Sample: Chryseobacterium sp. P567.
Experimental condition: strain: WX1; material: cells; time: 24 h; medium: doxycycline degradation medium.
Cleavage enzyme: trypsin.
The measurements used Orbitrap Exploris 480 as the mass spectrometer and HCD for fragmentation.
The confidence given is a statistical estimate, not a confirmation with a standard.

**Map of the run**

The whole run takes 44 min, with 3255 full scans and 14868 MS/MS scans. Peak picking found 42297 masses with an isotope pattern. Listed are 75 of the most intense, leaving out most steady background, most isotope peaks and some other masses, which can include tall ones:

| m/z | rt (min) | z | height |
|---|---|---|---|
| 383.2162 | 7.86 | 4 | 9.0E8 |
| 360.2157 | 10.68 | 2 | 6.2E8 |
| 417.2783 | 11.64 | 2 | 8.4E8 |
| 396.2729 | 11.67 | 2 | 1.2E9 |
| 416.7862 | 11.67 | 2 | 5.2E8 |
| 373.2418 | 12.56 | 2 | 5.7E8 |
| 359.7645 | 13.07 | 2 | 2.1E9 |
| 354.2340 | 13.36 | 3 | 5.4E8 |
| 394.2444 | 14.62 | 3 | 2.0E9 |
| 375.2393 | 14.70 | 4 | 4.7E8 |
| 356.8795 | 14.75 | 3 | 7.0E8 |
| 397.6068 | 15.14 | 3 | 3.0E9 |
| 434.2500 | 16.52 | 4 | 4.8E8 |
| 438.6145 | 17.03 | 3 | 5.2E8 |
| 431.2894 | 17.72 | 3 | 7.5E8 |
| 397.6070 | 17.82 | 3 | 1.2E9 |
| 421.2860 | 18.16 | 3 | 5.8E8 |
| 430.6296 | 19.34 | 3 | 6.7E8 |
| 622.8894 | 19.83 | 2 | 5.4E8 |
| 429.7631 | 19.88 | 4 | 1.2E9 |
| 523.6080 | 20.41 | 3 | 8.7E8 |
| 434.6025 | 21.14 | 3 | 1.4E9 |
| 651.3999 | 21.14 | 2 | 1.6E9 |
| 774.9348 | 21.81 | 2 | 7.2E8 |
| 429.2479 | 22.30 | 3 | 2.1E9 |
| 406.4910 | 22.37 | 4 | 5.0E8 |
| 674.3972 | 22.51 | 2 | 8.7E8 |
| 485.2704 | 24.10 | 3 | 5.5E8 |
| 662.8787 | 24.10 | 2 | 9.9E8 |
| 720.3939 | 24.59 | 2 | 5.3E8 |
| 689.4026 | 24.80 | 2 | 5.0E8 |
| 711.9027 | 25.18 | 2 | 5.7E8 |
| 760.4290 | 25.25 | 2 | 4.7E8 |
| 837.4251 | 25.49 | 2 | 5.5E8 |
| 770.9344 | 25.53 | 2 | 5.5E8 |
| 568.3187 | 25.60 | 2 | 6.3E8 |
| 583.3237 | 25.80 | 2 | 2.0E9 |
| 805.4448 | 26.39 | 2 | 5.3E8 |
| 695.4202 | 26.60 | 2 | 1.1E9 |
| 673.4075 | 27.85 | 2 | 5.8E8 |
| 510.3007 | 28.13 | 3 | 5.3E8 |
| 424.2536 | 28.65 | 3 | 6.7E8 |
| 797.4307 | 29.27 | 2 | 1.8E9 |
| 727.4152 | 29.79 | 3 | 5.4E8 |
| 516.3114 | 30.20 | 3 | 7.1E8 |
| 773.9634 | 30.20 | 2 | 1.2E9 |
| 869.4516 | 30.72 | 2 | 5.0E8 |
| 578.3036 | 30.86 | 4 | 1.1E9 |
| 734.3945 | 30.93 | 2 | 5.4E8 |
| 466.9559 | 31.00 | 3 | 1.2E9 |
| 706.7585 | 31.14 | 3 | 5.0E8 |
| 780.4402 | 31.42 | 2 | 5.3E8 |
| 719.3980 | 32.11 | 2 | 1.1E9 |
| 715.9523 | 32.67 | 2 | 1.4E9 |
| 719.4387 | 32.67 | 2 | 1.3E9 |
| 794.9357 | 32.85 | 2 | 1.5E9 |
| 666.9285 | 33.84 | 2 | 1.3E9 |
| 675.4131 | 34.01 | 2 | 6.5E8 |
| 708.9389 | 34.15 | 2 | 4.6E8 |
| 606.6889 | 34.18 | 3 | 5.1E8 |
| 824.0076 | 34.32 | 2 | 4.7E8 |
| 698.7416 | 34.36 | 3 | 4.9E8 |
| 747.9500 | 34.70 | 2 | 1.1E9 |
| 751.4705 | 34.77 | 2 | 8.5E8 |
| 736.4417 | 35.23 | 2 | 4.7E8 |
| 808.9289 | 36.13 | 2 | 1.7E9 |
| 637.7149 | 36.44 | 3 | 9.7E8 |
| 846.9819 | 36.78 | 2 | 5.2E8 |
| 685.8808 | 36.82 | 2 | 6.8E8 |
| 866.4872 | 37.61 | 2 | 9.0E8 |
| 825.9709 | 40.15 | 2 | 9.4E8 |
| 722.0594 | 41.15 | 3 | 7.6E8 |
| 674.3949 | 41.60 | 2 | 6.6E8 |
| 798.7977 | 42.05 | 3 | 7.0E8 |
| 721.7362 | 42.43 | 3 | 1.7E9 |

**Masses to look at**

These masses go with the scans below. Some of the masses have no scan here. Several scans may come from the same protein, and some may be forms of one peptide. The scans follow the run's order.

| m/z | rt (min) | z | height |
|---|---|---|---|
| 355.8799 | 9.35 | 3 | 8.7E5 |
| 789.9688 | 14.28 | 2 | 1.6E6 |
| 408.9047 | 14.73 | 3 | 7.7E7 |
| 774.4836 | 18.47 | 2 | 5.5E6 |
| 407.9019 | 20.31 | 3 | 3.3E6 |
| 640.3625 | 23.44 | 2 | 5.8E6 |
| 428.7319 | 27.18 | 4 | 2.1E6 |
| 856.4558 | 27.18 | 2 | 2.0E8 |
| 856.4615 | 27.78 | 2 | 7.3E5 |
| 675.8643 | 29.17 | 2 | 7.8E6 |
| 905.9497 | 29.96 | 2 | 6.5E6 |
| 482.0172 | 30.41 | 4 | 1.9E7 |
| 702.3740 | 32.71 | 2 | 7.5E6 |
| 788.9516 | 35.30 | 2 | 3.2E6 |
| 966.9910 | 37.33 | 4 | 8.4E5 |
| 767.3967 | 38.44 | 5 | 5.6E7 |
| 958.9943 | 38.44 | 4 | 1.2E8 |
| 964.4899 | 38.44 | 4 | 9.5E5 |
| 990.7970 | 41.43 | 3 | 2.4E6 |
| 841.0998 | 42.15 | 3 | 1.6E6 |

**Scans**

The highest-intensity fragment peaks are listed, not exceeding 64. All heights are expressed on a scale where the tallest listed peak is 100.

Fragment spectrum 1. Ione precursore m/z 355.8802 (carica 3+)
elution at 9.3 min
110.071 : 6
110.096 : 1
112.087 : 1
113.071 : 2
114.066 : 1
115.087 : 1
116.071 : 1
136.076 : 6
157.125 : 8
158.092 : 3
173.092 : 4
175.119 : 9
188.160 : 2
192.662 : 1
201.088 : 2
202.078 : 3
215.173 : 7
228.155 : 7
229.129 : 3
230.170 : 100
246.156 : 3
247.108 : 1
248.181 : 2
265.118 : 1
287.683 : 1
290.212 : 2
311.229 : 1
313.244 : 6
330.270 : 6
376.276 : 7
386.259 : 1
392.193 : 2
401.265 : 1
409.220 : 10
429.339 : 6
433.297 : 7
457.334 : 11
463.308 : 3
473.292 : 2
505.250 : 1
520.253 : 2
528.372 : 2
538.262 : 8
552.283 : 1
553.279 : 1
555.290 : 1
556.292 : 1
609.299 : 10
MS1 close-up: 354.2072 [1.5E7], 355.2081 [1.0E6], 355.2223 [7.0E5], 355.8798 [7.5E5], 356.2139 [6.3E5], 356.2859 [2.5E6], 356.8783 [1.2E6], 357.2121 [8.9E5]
Proposed peptide: K[TMT6plex]VAEYAR
Estimated confidence: 85%
Could also be: other (confidence 15%)
What each peak is: 230.170 tag ion, 457.334 b2, 409.220 y3, 609.299 y5, 175.119 y1, 538.262 y4, 429.339 a2, 330.270 a1, 136.076 imm(Y), 246.156 y2, 158.092 y1-NH3, 229.129 y2-NH3, 520.253 y4-H2O, 528.372 b3, 392.193 y3-NH3, 112.087 imm(R-NH3)

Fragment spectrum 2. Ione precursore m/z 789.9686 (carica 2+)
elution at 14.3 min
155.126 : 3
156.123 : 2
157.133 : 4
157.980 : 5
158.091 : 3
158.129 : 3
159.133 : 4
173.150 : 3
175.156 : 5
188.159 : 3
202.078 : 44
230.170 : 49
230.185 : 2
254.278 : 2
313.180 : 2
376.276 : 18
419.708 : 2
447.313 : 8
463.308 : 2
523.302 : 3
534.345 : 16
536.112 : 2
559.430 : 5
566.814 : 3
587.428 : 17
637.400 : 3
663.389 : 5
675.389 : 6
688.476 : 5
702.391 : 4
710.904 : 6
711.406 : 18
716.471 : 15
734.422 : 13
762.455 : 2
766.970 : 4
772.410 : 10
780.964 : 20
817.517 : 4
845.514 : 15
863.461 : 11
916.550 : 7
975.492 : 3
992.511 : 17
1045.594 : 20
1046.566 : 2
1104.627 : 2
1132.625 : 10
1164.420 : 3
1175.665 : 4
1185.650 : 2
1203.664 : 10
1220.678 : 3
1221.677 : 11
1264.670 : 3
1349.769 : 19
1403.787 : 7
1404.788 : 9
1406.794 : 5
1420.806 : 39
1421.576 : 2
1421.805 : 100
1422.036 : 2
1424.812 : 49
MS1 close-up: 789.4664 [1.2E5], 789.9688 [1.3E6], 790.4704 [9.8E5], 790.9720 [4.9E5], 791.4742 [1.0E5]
Proposed peptide: [TMT6plex]-K[TMT6plex]EEAESAK[TMT6plex]
Estimated confidence: 99%
Could also be: none
What each peak is: 230.170 tag ion, 780.964 precursor-H2O 2+, 1045.594 b5, 376.276 y1, 587.428 b1, 992.511 y7, 534.345 y3, 845.514 b3, 716.471 b2, 734.422 y5, 863.461 y6, 1132.625 b6, 1203.664 b7, 447.313 y2, 916.550 b4, 663.389 y4, 688.476 a2, 559.430 a1, 817.517 a3, 1175.665 a7, 523.302 b5 2+, 566.814 b6 2+, 975.492 y7-NH3, 1104.627 a6, 1185.650 b7-H2O

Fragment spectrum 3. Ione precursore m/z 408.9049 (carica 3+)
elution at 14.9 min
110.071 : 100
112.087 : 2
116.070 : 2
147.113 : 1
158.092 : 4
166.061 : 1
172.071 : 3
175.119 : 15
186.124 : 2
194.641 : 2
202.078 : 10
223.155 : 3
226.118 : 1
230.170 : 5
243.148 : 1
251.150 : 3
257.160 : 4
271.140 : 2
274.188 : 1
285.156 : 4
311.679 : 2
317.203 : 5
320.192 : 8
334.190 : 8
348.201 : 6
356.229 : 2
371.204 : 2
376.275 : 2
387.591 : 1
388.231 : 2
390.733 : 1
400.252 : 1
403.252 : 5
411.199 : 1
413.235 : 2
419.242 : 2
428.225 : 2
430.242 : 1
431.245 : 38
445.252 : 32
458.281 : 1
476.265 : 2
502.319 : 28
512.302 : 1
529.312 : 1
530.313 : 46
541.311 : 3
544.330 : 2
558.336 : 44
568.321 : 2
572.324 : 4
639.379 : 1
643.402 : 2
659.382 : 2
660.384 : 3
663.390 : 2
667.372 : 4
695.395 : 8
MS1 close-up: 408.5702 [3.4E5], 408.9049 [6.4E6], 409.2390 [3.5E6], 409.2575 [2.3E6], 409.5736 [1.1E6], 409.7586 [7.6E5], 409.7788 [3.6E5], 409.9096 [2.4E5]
Proposed peptide: [TMT6plex]-SNVHLGNVR
Estimated confidence: 99%
Could also be: none
What each peak is: 110.071 imm(H), 530.313 b3, 558.336 y5, 431.245 b2, 445.252 y4, 502.319 a3, 175.119 y1, 334.190 b4 2+, 695.395 y6, 348.201 y6 2+, 403.252 a2, 230.170 tag ion, 317.203 b1, 285.156 internal LGN, 667.372 b4, 158.092 y1-NH3, 257.160 y2-NH3, 172.071 internal GN, 251.150 internal HL, 541.311 y5-NH3, 223.155 internal HL-CO, 419.242 b6 2+, 428.225 y4-NH3, 371.204 y3-NH3, 112.087 imm(R-NH3), 388.231 y3, 476.265 b7 2+, 413.235 b2-H2O, 271.140 internal GNV, 274.188 y2, 390.733 b5 2+, 639.379 a4, 512.302 b3-H2O

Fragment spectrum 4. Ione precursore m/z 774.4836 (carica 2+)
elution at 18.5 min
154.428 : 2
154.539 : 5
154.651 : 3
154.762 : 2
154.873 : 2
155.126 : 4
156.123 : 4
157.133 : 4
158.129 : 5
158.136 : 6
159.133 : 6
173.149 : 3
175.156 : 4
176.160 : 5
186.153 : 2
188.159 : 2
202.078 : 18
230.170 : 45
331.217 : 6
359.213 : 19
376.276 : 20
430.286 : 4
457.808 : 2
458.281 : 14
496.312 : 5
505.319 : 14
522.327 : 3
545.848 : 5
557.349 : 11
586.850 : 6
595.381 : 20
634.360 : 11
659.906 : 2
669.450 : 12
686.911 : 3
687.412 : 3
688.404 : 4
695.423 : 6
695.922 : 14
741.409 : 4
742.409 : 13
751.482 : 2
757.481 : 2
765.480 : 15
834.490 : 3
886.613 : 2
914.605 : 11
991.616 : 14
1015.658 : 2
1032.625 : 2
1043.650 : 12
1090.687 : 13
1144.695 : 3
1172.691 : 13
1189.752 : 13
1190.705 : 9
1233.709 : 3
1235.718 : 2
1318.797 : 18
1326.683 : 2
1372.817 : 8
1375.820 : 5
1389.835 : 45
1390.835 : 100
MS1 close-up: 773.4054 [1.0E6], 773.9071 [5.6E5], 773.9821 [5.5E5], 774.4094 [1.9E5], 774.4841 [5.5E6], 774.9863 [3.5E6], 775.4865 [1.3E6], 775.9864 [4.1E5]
Proposed peptide: [TMT6plex]-EVVK[TMT6plex]EEK[TMT6plex]
Estimated confidence: 99%
Could also be: none
What each peak is: 230.170 tag ion, 595.381 y6 2+, 376.276 y1, 359.213 b1, 765.480 precursor-H2O 2+, 991.616 y4, 505.319 y2, 458.281 b2, 1090.687 y5, 1172.691 b6, 1189.752 y6, 1043.650 b5, 557.349 b3, 634.360 y3, 914.605 b4, 331.217 a1, 586.850 b6 2+, 496.312 y4 2+, 545.848 y5 2+, 430.286 a2, 522.327 b5 2+, 1144.695 a6, 886.613 a4, 457.808 b4 2+, 1015.658 a5

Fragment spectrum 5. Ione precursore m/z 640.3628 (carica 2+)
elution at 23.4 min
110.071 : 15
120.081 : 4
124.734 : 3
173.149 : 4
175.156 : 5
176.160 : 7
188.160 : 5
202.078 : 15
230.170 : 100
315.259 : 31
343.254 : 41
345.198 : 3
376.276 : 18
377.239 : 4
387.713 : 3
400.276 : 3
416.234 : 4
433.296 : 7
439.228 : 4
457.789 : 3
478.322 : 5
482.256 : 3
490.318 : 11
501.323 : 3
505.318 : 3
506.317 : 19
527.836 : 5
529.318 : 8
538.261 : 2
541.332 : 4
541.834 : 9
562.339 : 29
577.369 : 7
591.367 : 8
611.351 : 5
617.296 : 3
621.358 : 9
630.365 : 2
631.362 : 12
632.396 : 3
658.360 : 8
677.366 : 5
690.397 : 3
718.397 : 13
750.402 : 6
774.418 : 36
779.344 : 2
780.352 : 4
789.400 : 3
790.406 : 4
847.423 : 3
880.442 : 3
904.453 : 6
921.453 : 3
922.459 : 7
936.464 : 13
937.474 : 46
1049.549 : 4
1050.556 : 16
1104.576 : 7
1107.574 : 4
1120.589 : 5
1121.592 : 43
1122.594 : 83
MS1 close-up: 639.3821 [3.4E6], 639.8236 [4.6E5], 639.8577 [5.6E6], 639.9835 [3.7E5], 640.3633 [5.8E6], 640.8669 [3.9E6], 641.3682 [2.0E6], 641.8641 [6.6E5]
Proposed peptide: [TMT6plex]-IGEEMGGK[TMT6plex] with an M+1 precursor
Estimated confidence: 99%
Could also be: none
What each peak is: 230.170 tag ion, 937.474 y7 isotope, 343.254 b1, 315.259 a1, 376.276 y1, 936.464 y7, 490.318 y3, 621.358 y4, 529.318 b3, 658.360 b4, 433.296 y2, 750.402 y5, 790.406 b5 isotope, 501.323 a3, 400.276 b2, 789.400 b5, 630.365 a4

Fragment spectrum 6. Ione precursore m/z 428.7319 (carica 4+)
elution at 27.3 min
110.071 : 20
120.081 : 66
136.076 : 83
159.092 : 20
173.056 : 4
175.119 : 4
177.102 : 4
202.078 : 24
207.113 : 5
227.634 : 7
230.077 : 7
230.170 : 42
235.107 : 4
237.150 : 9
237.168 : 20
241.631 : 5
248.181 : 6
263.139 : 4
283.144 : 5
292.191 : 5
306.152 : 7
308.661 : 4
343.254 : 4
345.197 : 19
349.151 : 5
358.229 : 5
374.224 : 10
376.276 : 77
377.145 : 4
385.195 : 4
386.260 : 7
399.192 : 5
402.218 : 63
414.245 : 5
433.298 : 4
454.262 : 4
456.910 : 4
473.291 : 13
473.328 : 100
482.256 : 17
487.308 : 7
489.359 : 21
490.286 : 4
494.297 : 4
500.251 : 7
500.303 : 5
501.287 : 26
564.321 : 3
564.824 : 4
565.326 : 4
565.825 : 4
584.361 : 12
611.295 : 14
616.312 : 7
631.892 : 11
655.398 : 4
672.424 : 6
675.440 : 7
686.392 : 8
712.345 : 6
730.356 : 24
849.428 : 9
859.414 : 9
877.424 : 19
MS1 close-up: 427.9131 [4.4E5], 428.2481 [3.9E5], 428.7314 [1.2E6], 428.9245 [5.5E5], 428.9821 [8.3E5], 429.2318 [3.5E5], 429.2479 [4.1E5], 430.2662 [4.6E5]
Proposed peptide: [TMT6plex]-DGVDGGFYAQPK[TMT6plex]
Estimated confidence: 99%
Could also be: none
What each peak is: 473.328 y2, 136.076 imm(Y), 376.276 y1, 120.081 imm(F), 402.218 b2, 230.170 tag ion, 501.287 b3, 730.356 b6, 237.168 y2 2+, 345.197 b1, 877.424 b7, 473.291 a3, 584.361 y3-NH3, 374.224 a2, 859.414 b7-H2O, 849.428 a7, 230.077 internal DGG, 616.312 b4, 712.345 b6-H2O, 672.424 y4, 207.113 internal YA-CO, 235.107 internal YA, 377.145 internal DGGF, 173.056 internal DG, 655.398 y4-NH3

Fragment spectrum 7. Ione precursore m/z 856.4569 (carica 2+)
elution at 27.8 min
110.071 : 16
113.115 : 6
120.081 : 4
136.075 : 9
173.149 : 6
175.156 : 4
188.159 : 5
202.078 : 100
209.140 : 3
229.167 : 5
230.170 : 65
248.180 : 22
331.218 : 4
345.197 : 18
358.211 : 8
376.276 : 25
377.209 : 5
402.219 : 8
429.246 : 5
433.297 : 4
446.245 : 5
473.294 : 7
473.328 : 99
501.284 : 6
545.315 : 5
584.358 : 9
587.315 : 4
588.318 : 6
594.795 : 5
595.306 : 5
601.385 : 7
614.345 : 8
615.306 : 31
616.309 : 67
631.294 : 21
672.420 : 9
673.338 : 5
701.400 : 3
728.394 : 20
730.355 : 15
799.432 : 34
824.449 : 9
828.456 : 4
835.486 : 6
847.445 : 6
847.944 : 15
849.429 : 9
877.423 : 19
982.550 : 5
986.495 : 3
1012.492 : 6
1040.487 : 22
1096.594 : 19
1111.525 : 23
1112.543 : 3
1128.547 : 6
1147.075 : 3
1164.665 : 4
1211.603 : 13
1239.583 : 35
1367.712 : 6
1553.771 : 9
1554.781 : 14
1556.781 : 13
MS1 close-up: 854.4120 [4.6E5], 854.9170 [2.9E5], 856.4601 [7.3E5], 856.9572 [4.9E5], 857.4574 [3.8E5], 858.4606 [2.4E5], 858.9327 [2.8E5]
Same neutral mass as scan 6, at another charge. The peaks in common include scan 6's b2, b3, b4, b6, b7, y1, y2 and y4.
Proposed peptide: [TMT6plex]-DGVDGGFYAQPK[TMT6plex]
Estimated confidence: 99%
Could also be: none
What each peak is: 473.328 y2, 616.309 b4, 230.170 tag ion, 1239.583 b10, 376.276 y1, 1111.525 b9, 1040.487 b8, 1096.594 y8, 877.423 b7, 345.197 b1, 847.944 precursor-NH3 2+, 730.355 b6, 584.358 y3-NH3, 672.420 y4, 849.429 a7, 136.075 imm(Y), 402.219 b2, 473.294 a3, 601.385 y3, 835.486 y5, 1367.712 y11, 588.318 a4, 847.445 precursor-H2O 2+, 501.284 b3, 1012.492 a8, 673.338 b5, 982.550 y6, 120.081 imm(F)

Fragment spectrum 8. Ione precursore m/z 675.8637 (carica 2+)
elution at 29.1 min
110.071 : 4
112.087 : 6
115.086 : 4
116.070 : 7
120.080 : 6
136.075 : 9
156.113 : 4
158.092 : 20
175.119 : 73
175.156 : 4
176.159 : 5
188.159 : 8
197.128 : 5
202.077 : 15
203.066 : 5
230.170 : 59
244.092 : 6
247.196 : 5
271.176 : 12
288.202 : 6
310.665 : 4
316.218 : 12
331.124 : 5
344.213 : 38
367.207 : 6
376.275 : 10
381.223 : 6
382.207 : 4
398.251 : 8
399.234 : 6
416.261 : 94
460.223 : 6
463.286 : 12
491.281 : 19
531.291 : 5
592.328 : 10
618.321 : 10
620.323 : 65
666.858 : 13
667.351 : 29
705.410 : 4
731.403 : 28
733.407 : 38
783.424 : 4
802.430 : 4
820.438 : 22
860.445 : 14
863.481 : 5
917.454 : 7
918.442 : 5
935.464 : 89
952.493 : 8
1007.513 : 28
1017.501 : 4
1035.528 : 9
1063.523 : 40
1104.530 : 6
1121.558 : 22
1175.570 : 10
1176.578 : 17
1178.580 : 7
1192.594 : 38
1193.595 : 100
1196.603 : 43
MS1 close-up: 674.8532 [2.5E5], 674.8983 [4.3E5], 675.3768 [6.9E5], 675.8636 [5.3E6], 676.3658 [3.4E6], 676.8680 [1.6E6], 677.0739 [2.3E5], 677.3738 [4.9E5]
Proposed peptide: [TMT6plex]-NFELSDQIR
Estimated confidence: 99%
Could also be: none
What each peak is: 416.261 y3, 935.464 b6, 175.119 y1, 620.323 b3, 230.170 tag ion, 1063.523 b7, 733.407 b4, 344.213 b1, 667.351 precursor-NH3 2+, 731.403 y6, 1007.513 y8, 820.438 b5, 158.092 y1-NH3, 491.281 b2, 860.445 y7, 666.858 precursor-H2O 2+, 463.286 a2, 316.218 a1, 271.176 y2-NH3, 618.321 y5, 592.328 a3, 1035.528 a7, 398.251 y3-H2O, 917.454 b6-H2O, 288.202 y2, 244.092 internal DQ, 399.234 y3-NH3, 120.080 imm(F), 112.087 imm(R-NH3), 203.066 internal SD, 918.442 b6-NH3, 331.124 internal SDQ, 531.291 y4, 705.410 a4, 802.430 b5-H2O

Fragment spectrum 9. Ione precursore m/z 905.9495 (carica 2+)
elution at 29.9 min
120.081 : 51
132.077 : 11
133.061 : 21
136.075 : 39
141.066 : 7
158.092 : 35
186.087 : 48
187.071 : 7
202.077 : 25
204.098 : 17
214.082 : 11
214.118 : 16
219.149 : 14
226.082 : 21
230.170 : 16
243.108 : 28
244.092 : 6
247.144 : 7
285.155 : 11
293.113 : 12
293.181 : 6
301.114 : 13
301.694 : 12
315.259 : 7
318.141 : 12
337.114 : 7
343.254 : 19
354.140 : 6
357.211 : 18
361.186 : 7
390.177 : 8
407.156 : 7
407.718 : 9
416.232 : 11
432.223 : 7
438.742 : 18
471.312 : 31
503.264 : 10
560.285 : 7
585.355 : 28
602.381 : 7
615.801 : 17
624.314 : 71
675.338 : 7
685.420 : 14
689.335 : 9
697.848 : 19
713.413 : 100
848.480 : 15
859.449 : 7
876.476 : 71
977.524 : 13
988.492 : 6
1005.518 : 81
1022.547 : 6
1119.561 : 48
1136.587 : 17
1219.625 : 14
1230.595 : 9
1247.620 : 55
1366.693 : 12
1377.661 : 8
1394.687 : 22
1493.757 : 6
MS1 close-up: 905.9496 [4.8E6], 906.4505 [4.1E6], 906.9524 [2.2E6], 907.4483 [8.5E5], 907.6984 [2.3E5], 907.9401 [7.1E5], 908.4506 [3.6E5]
Proposed peptide: [TMT6plex]-LQNQYENQFVNAN
Estimated confidence: 99%
Could also be: none
What each peak is: 713.413 b4, 1005.518 b6, 876.476 b5, 1247.620 b8, 120.081 imm(F), 1119.561 b7, 186.087 y2-H2O, 136.075 imm(Y), 471.312 b2, 585.355 b3, 243.108 internal QN, 1394.687 b9, 226.082 internal EN-H2O, 133.061 y1, 343.254 b1, 204.098 y2, 230.170 tag ion, 214.118 internal VN, 848.480 a5, 685.420 a4, 1219.625 a8, 219.149 internal FV-CO, 977.524 a6, 301.114 y3-NH3, 318.141 y3, 1366.693 a9, 293.113 internal YE, 285.155 internal VNA, 1230.595 b8-NH3, 390.177 internal NQF, 1377.661 b9-NH3, 187.071 y2-NH3, 859.449 b5-NH3, 247.144 internal FV, 361.186 internal FVN, 315.259 a1, 407.156 internal YEN, 432.223 internal FVNA, 244.092 internal EN, 1493.757 b10, 988.492 b6-NH3

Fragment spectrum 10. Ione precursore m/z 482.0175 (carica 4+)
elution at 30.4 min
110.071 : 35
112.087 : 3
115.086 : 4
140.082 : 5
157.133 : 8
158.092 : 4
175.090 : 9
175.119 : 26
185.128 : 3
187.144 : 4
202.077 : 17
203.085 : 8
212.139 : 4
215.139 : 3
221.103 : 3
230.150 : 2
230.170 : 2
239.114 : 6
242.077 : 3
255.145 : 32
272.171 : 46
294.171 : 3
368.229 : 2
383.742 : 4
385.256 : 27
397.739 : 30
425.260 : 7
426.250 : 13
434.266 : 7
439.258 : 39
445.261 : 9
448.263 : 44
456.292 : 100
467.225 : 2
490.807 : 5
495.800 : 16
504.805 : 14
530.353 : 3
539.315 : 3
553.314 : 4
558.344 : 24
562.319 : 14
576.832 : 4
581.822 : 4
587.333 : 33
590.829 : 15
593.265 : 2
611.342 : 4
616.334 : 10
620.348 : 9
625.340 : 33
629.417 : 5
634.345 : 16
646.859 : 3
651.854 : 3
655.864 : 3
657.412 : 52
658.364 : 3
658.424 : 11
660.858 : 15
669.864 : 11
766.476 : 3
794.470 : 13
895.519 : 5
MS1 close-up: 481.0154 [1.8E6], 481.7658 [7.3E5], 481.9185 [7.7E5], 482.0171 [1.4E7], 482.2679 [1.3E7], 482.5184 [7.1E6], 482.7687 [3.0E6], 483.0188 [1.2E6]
Proposed peptide: [TMT6plex]-SQLVHTLN[Deamidated]GSAMALPR
Estimated confidence: 98%
Could also be: none
What each peak is: 456.292 y4, 657.412 b4, 272.171 y2, 448.263 b6 2+, 110.071 imm(H), 625.340 b10-H2O 2+, 587.333 y5, 255.145 y2-NH3, 397.739 b5 2+, 385.256 y3, 175.119 y1, 558.344 b3, 495.800 b7-H2O 2+, 634.345 b10 2+, 660.858 b11-H2O 2+, 590.829 b9 2+, 504.805 b7 2+, 562.319 b8 2+, 794.470 b5, 669.864 b11 2+, 445.261 b2, 175.090 internal AM-CO, 203.085 internal AM, 157.133 internal AL-CO, 239.114 internal HT, 629.417 a4, 895.519 b6, 187.144 internal TL-CO, 581.822 b9-H2O 2+, 158.092 y1-NH3, 553.314 b8-H2O 2+, 294.171 y5 2+, 766.476 a5, 185.128 internal AL, 530.353 a3, 215.139 internal TL, 221.103 internal HT-H2O, 658.364 y6, 112.087 imm(R-NH3), 368.229 y3-NH3, 230.170 tag ion, 467.225 internal HTLN[Deamidated]

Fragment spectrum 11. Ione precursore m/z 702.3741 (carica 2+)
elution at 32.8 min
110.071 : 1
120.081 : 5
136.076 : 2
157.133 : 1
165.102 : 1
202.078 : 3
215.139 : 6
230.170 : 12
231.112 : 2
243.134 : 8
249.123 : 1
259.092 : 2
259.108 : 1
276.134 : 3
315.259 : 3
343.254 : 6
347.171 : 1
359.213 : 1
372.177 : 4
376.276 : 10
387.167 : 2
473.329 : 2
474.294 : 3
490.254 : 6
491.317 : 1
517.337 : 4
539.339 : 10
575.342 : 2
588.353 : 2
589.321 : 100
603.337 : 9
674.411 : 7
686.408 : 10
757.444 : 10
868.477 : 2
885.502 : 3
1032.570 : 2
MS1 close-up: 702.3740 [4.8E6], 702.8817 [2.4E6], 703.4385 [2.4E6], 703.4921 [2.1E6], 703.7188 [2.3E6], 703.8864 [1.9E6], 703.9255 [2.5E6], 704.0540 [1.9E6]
Proposed peptide: LEEFQAFYK[TMT6plex]
Estimated confidence: 99%
Could also be: none
What each peak is: 230.170 tag ion, 757.444 y4, 686.408 y3, 376.276 y1, 539.339 y2, 243.134 b2, 215.139 a2, 120.081 imm(F), 372.177 b3, 885.502 y5, 868.477 y5-NH3, 1032.570 y6, 136.076 imm(Y), 347.171 internal FQA

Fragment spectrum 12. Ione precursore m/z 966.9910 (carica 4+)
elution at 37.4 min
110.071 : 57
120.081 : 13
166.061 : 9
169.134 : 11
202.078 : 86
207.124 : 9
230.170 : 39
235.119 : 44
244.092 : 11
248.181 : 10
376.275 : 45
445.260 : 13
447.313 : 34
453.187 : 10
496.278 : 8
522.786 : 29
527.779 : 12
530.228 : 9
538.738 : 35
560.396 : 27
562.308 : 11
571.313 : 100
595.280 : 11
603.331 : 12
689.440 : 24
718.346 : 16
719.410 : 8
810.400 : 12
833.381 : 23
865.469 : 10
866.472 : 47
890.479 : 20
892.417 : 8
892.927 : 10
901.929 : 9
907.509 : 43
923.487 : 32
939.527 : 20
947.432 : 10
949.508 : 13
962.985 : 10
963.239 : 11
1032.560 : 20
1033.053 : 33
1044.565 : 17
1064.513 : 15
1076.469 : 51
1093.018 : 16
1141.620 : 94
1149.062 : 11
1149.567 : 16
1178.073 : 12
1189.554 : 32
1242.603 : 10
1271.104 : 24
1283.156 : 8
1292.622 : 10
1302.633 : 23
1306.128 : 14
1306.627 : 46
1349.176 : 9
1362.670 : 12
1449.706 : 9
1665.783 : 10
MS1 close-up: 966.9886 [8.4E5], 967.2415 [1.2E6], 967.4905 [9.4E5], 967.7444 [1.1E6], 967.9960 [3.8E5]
Proposed peptide: [TMT6plex]-SGASADDNEIIFQSHPVEGLGEGAIPHW[Dioxidation]ELAK[TMT6plex]
Estimated confidence: 90%
Could also be: none
What each peak is: 571.313 y7 2+, 1141.620 y7, 110.071 imm(H), 1076.469 b9, 376.275 y1, 235.119 internal HP, 907.509 y5, 230.170 tag ion, 447.313 y2, 1033.053 y17 2+ isotope, 1189.554 b10, 522.786 y6 2+, 560.396 y3, 689.440 y4, 1302.633 b11, 833.381 b7, 1032.560 y17 2+, 890.479 y5-NH3, 1044.565 y6, 1149.567 b20 2+ isotope, 1306.128 b24 2+, 120.081 imm(F), 445.260 b3, 603.331 b5, 1362.670 b25 2+, 244.092 internal NE, 562.308 y7-H2O 2+, 1149.062 b20 2+, 947.432 b8, 453.187 internal PHW[Dioxidation], 1449.706 b12, 207.124 internal HP-CO, 496.278 internal PVEGL

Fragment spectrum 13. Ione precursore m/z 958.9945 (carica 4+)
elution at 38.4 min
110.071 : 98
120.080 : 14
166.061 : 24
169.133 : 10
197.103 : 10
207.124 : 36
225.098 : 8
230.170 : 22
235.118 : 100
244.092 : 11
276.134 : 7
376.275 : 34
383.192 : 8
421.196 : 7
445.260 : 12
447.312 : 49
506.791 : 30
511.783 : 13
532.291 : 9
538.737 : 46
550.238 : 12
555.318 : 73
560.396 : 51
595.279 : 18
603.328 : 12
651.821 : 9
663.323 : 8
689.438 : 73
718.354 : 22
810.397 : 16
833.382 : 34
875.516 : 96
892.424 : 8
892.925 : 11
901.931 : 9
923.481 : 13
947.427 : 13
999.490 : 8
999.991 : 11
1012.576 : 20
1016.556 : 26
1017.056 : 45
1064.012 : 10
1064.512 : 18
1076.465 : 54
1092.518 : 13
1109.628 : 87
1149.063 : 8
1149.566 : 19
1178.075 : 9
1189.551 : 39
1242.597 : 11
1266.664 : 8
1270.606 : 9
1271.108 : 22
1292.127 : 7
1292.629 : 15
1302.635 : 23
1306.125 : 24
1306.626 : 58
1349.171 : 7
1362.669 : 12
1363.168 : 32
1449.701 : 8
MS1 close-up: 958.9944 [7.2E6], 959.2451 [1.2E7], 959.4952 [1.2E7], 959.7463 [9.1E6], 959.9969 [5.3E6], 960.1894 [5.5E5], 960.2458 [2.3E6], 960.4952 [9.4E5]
Compared with scan 12, this peptide measures about 31.99 Da lighter. The peaks in common include scan 12's b12, b20 2+, b24 2+, b25 2+, y1, y2, y3 and y4. Moved by the same mass, divided by the ion's charge: that scan's y5 to 875.516, y6 to 1012.576, y6 2+ to 506.791, y7 to 1109.628, y7 2+ to 555.318.
Proposed peptide: [TMT6plex]-SGASADDNEIIFQSHPVEGLGEGAIPHWELAK[TMT6plex]
Estimated confidence: 99%
Could also be: none
What each peak is: 235.118 internal HP, 110.071 imm(H), 875.516 y5, 1109.628 y7, 689.438 y4, 555.318 y7 2+, 1306.626 b24 2+ isotope, 1076.465 b9, 560.396 y3, 447.312 y2, 1017.056 y17 2+ isotope, 1189.551 b10, 207.124 internal HP-CO, 376.275 y1, 833.382 b7, 1363.168 b25 2+ isotope, 506.791 y6 2+, 1016.556 y17 2+, 1306.125 b24 2+, 1302.635 b11, 718.354 b6, 230.170 tag ion, 1271.108 b23 2+ isotope, 1012.576 y6, 1149.566 b20 2+ isotope, 1064.512 b18 2+ isotope, 120.080 imm(F), 947.427 b8, 1092.518 b19 2+, 445.260 b3, 1362.669 b25 2+, 550.238 internal PHWE, 603.328 b5, 244.092 internal NE, 999.991 b17 2+ isotope, 892.925 b15-NH3 2+, 1064.012 b18 2+, 197.103 internal SH-CO, 1270.606 b23 2+, 532.291 b4, 383.192 internal PVEG, 663.323 internal PHWEL, 1449.701 b12, 1149.063 b20 2+, 999.490 b17 2+, 892.424 b15-H2O 2+, 225.098 internal SH, 421.196 internal PHW, 276.134 internal FQ

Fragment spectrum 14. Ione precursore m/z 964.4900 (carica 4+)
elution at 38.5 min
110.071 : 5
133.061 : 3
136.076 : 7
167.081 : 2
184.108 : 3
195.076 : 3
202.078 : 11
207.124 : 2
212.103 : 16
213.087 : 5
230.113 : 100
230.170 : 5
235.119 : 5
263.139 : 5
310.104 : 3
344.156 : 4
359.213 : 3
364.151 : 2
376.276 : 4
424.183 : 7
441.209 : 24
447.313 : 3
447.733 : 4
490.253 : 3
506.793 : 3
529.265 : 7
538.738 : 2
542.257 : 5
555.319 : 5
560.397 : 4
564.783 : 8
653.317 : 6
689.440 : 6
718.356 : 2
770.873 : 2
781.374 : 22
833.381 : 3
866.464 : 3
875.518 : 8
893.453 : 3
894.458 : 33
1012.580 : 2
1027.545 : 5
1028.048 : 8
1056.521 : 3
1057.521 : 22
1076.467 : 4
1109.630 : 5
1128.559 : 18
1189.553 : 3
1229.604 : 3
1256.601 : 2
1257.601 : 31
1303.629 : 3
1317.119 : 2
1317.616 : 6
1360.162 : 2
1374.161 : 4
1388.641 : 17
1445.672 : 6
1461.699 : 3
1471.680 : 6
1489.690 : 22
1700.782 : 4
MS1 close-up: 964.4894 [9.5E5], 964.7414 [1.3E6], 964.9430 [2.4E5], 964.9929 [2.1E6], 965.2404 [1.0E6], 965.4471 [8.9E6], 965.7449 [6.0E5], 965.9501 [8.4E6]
Proposed peptide: [TMT6plex]-SGASADDNEIIFQSHPVEGLGEGAIPHWELAK[TMT6plex] with a sodium ion in place of a proton (+21.982 Da); the site is not settled
Estimated confidence: 40%
Could also be: other (confidence 60%)
What each peak is: 1028.048 y17 2+ isotope, 875.518 y5, 689.440 y4, 1317.616 b24 2+ isotope, 110.071 imm(H), 230.170 tag ion, 1027.545 y17 2+, 1109.630 y7, 555.319 y7 2+, 560.397 y3, 376.276 y1, 1076.467 b9, 1189.553 b10, 447.313 y2, 833.381 b7, 506.793 y6 2+, 1317.119 b24 2+, 1012.580 y6, 718.356 b6

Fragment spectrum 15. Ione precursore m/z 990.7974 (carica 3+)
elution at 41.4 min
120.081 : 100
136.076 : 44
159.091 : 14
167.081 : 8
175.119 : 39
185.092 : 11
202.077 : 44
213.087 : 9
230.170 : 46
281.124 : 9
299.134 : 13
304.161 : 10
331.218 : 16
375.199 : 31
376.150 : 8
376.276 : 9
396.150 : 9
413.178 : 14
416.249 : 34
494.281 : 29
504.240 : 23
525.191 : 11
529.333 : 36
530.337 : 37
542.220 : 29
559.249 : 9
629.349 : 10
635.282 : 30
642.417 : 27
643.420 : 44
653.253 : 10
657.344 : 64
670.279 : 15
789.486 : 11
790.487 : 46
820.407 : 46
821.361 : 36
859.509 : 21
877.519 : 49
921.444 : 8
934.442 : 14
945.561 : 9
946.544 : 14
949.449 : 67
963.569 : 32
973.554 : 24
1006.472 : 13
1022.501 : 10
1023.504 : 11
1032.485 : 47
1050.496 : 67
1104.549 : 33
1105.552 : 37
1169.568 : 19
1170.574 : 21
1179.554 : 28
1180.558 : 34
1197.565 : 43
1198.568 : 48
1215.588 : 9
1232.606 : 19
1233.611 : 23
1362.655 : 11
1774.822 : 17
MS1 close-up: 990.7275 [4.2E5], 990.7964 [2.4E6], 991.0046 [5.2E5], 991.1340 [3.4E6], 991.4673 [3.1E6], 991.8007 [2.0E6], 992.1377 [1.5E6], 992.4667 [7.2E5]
Proposed peptide: [TMT6plex]-TYYYETFPSNNEQLGLWMEAER
Estimated confidence: 99%
Could also be: none
What each peak is: 120.081 imm(F), 949.449 b5, 1050.496 b6, 657.344 b3, 1198.568 b7 isotope, 1032.485 b6-H2O, 820.407 b4, 230.170 tag ion, 136.076 imm(Y), 1197.565 b7, 175.119 y1, 1105.552 y9 isotope, 821.361 y6, 1180.558 b7-H2O isotope, 1104.549 y9, 375.199 y3, 635.282 y5, 494.281 b2, 542.220 internal PSNNE, 1179.554 b7-H2O, 504.240 y4, 1233.611 y10 isotope, 1170.574 a7 isotope, 1169.568 a7, 1232.606 y10, 331.218 b1, 670.279 internal PSNNEQ, 159.091 imm(W), 413.178 internal PSNN, 934.442 y7, 299.134 internal PSN, 185.092 internal PS, 1023.504 a6 isotope, 629.349 a3, 304.161 y2, 1022.501 a6, 1215.588 y10-NH3, 281.124 internal PSN-H2O, 167.081 internal PS-H2O

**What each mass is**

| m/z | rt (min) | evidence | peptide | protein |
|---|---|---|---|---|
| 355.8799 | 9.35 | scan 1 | K[TMT6plex]VAEYAR | Serine--tRNA ligase (A0A411DP65) |
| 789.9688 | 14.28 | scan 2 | [TMT6plex]-K[TMT6plex]EEAESAK[TMT6plex] | Serine--tRNA ligase (A0A411DP65) |
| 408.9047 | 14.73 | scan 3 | [TMT6plex]-SNVHLGNVR | cysS |
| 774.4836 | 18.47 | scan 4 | [TMT6plex]-EVVK[TMT6plex]EEK[TMT6plex] | Insulinase family protein (A0A411DQ58) |
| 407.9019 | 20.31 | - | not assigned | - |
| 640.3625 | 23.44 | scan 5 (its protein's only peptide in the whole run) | [TMT6plex]-IGEEMGGK[TMT6plex] with an M+1 precursor | dnaA (rests on one peptide) |
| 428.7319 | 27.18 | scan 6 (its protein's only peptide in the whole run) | [TMT6plex]-DGVDGGFYAQPK[TMT6plex] | Outer membrane protein beta-barrel domain-containing protein (A0A411DI71) (rests on one peptide) |
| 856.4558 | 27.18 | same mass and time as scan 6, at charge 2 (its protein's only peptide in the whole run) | [TMT6plex]-DGVDGGFYAQPK[TMT6plex] | Outer membrane protein beta-barrel domain-containing protein (A0A411DI71) (rests on one peptide) |
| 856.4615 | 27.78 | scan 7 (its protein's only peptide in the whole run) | [TMT6plex]-DGVDGGFYAQPK[TMT6plex] | Outer membrane protein beta-barrel domain-containing protein (A0A411DI71) (rests on one peptide) |
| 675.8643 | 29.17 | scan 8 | [TMT6plex]-NFELSDQIR | cysS |
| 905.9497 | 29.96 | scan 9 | [TMT6plex]-LQNQYENQFVNAN | Insulinase family protein (A0A411DQ58) |
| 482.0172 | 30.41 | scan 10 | [TMT6plex]-SQLVHTLN[Deamidated]GSAMALPR | Serine--tRNA ligase (A0A411DP65) |
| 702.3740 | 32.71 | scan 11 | LEEFQAFYK[TMT6plex] | Insulinase family protein (A0A411DQ58) |
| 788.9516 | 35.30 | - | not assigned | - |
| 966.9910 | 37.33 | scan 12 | [TMT6plex]-SGASADDNEIIFQSHPVEGLGEGAIPHW[Dioxidation]ELAK[TMT6plex] | Serine--tRNA ligase (A0A411DP65) |
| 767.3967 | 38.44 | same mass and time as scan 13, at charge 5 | [TMT6plex]-SGASADDNEIIFQSHPVEGLGEGAIPHWELAK[TMT6plex] | Serine--tRNA ligase (A0A411DP65) |
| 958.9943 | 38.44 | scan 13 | [TMT6plex]-SGASADDNEIIFQSHPVEGLGEGAIPHWELAK[TMT6plex] | Serine--tRNA ligase (A0A411DP65) |
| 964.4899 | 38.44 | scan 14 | [TMT6plex]-SGASADDNEIIFQSHPVEGLGEGAIPHWELAK[TMT6plex] with a sodium ion in place of a proton (+21.982 Da); the site is not settled (only a guess) | Serine--tRNA ligase (A0A411DP65), if the peptide is right |
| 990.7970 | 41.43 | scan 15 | [TMT6plex]-TYYYETFPSNNEQLGLWMEAER | Insulinase family protein (A0A411DQ58) |
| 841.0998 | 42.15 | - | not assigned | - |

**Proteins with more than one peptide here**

- Scans 1, 2, 10, 12 and 13: 4 peptides of Serine--tRNA ligase (EU348_13285, A0A411DP65, Chryseobacterium indologenes). These scans cover residues 69-76, 117-148, 376-391 and 411-417 of its 422 residues. Scan 14 may belong here too.
- Scans 3 and 8: 2 peptides of Cysteine--tRNA ligase (cysS, A0A411DND7, Chryseobacterium indologenes). These scans cover residues 35-43 and 458-466 of its 488 residues.
- Scans 4, 9, 11 and 15: 4 peptides of Insulinase family protein (EU348_15445, A0A411DQ58, Chryseobacterium indologenes). These scans cover residues 107-128, 144-150, 192-200 and 364-376 of its 437 residues.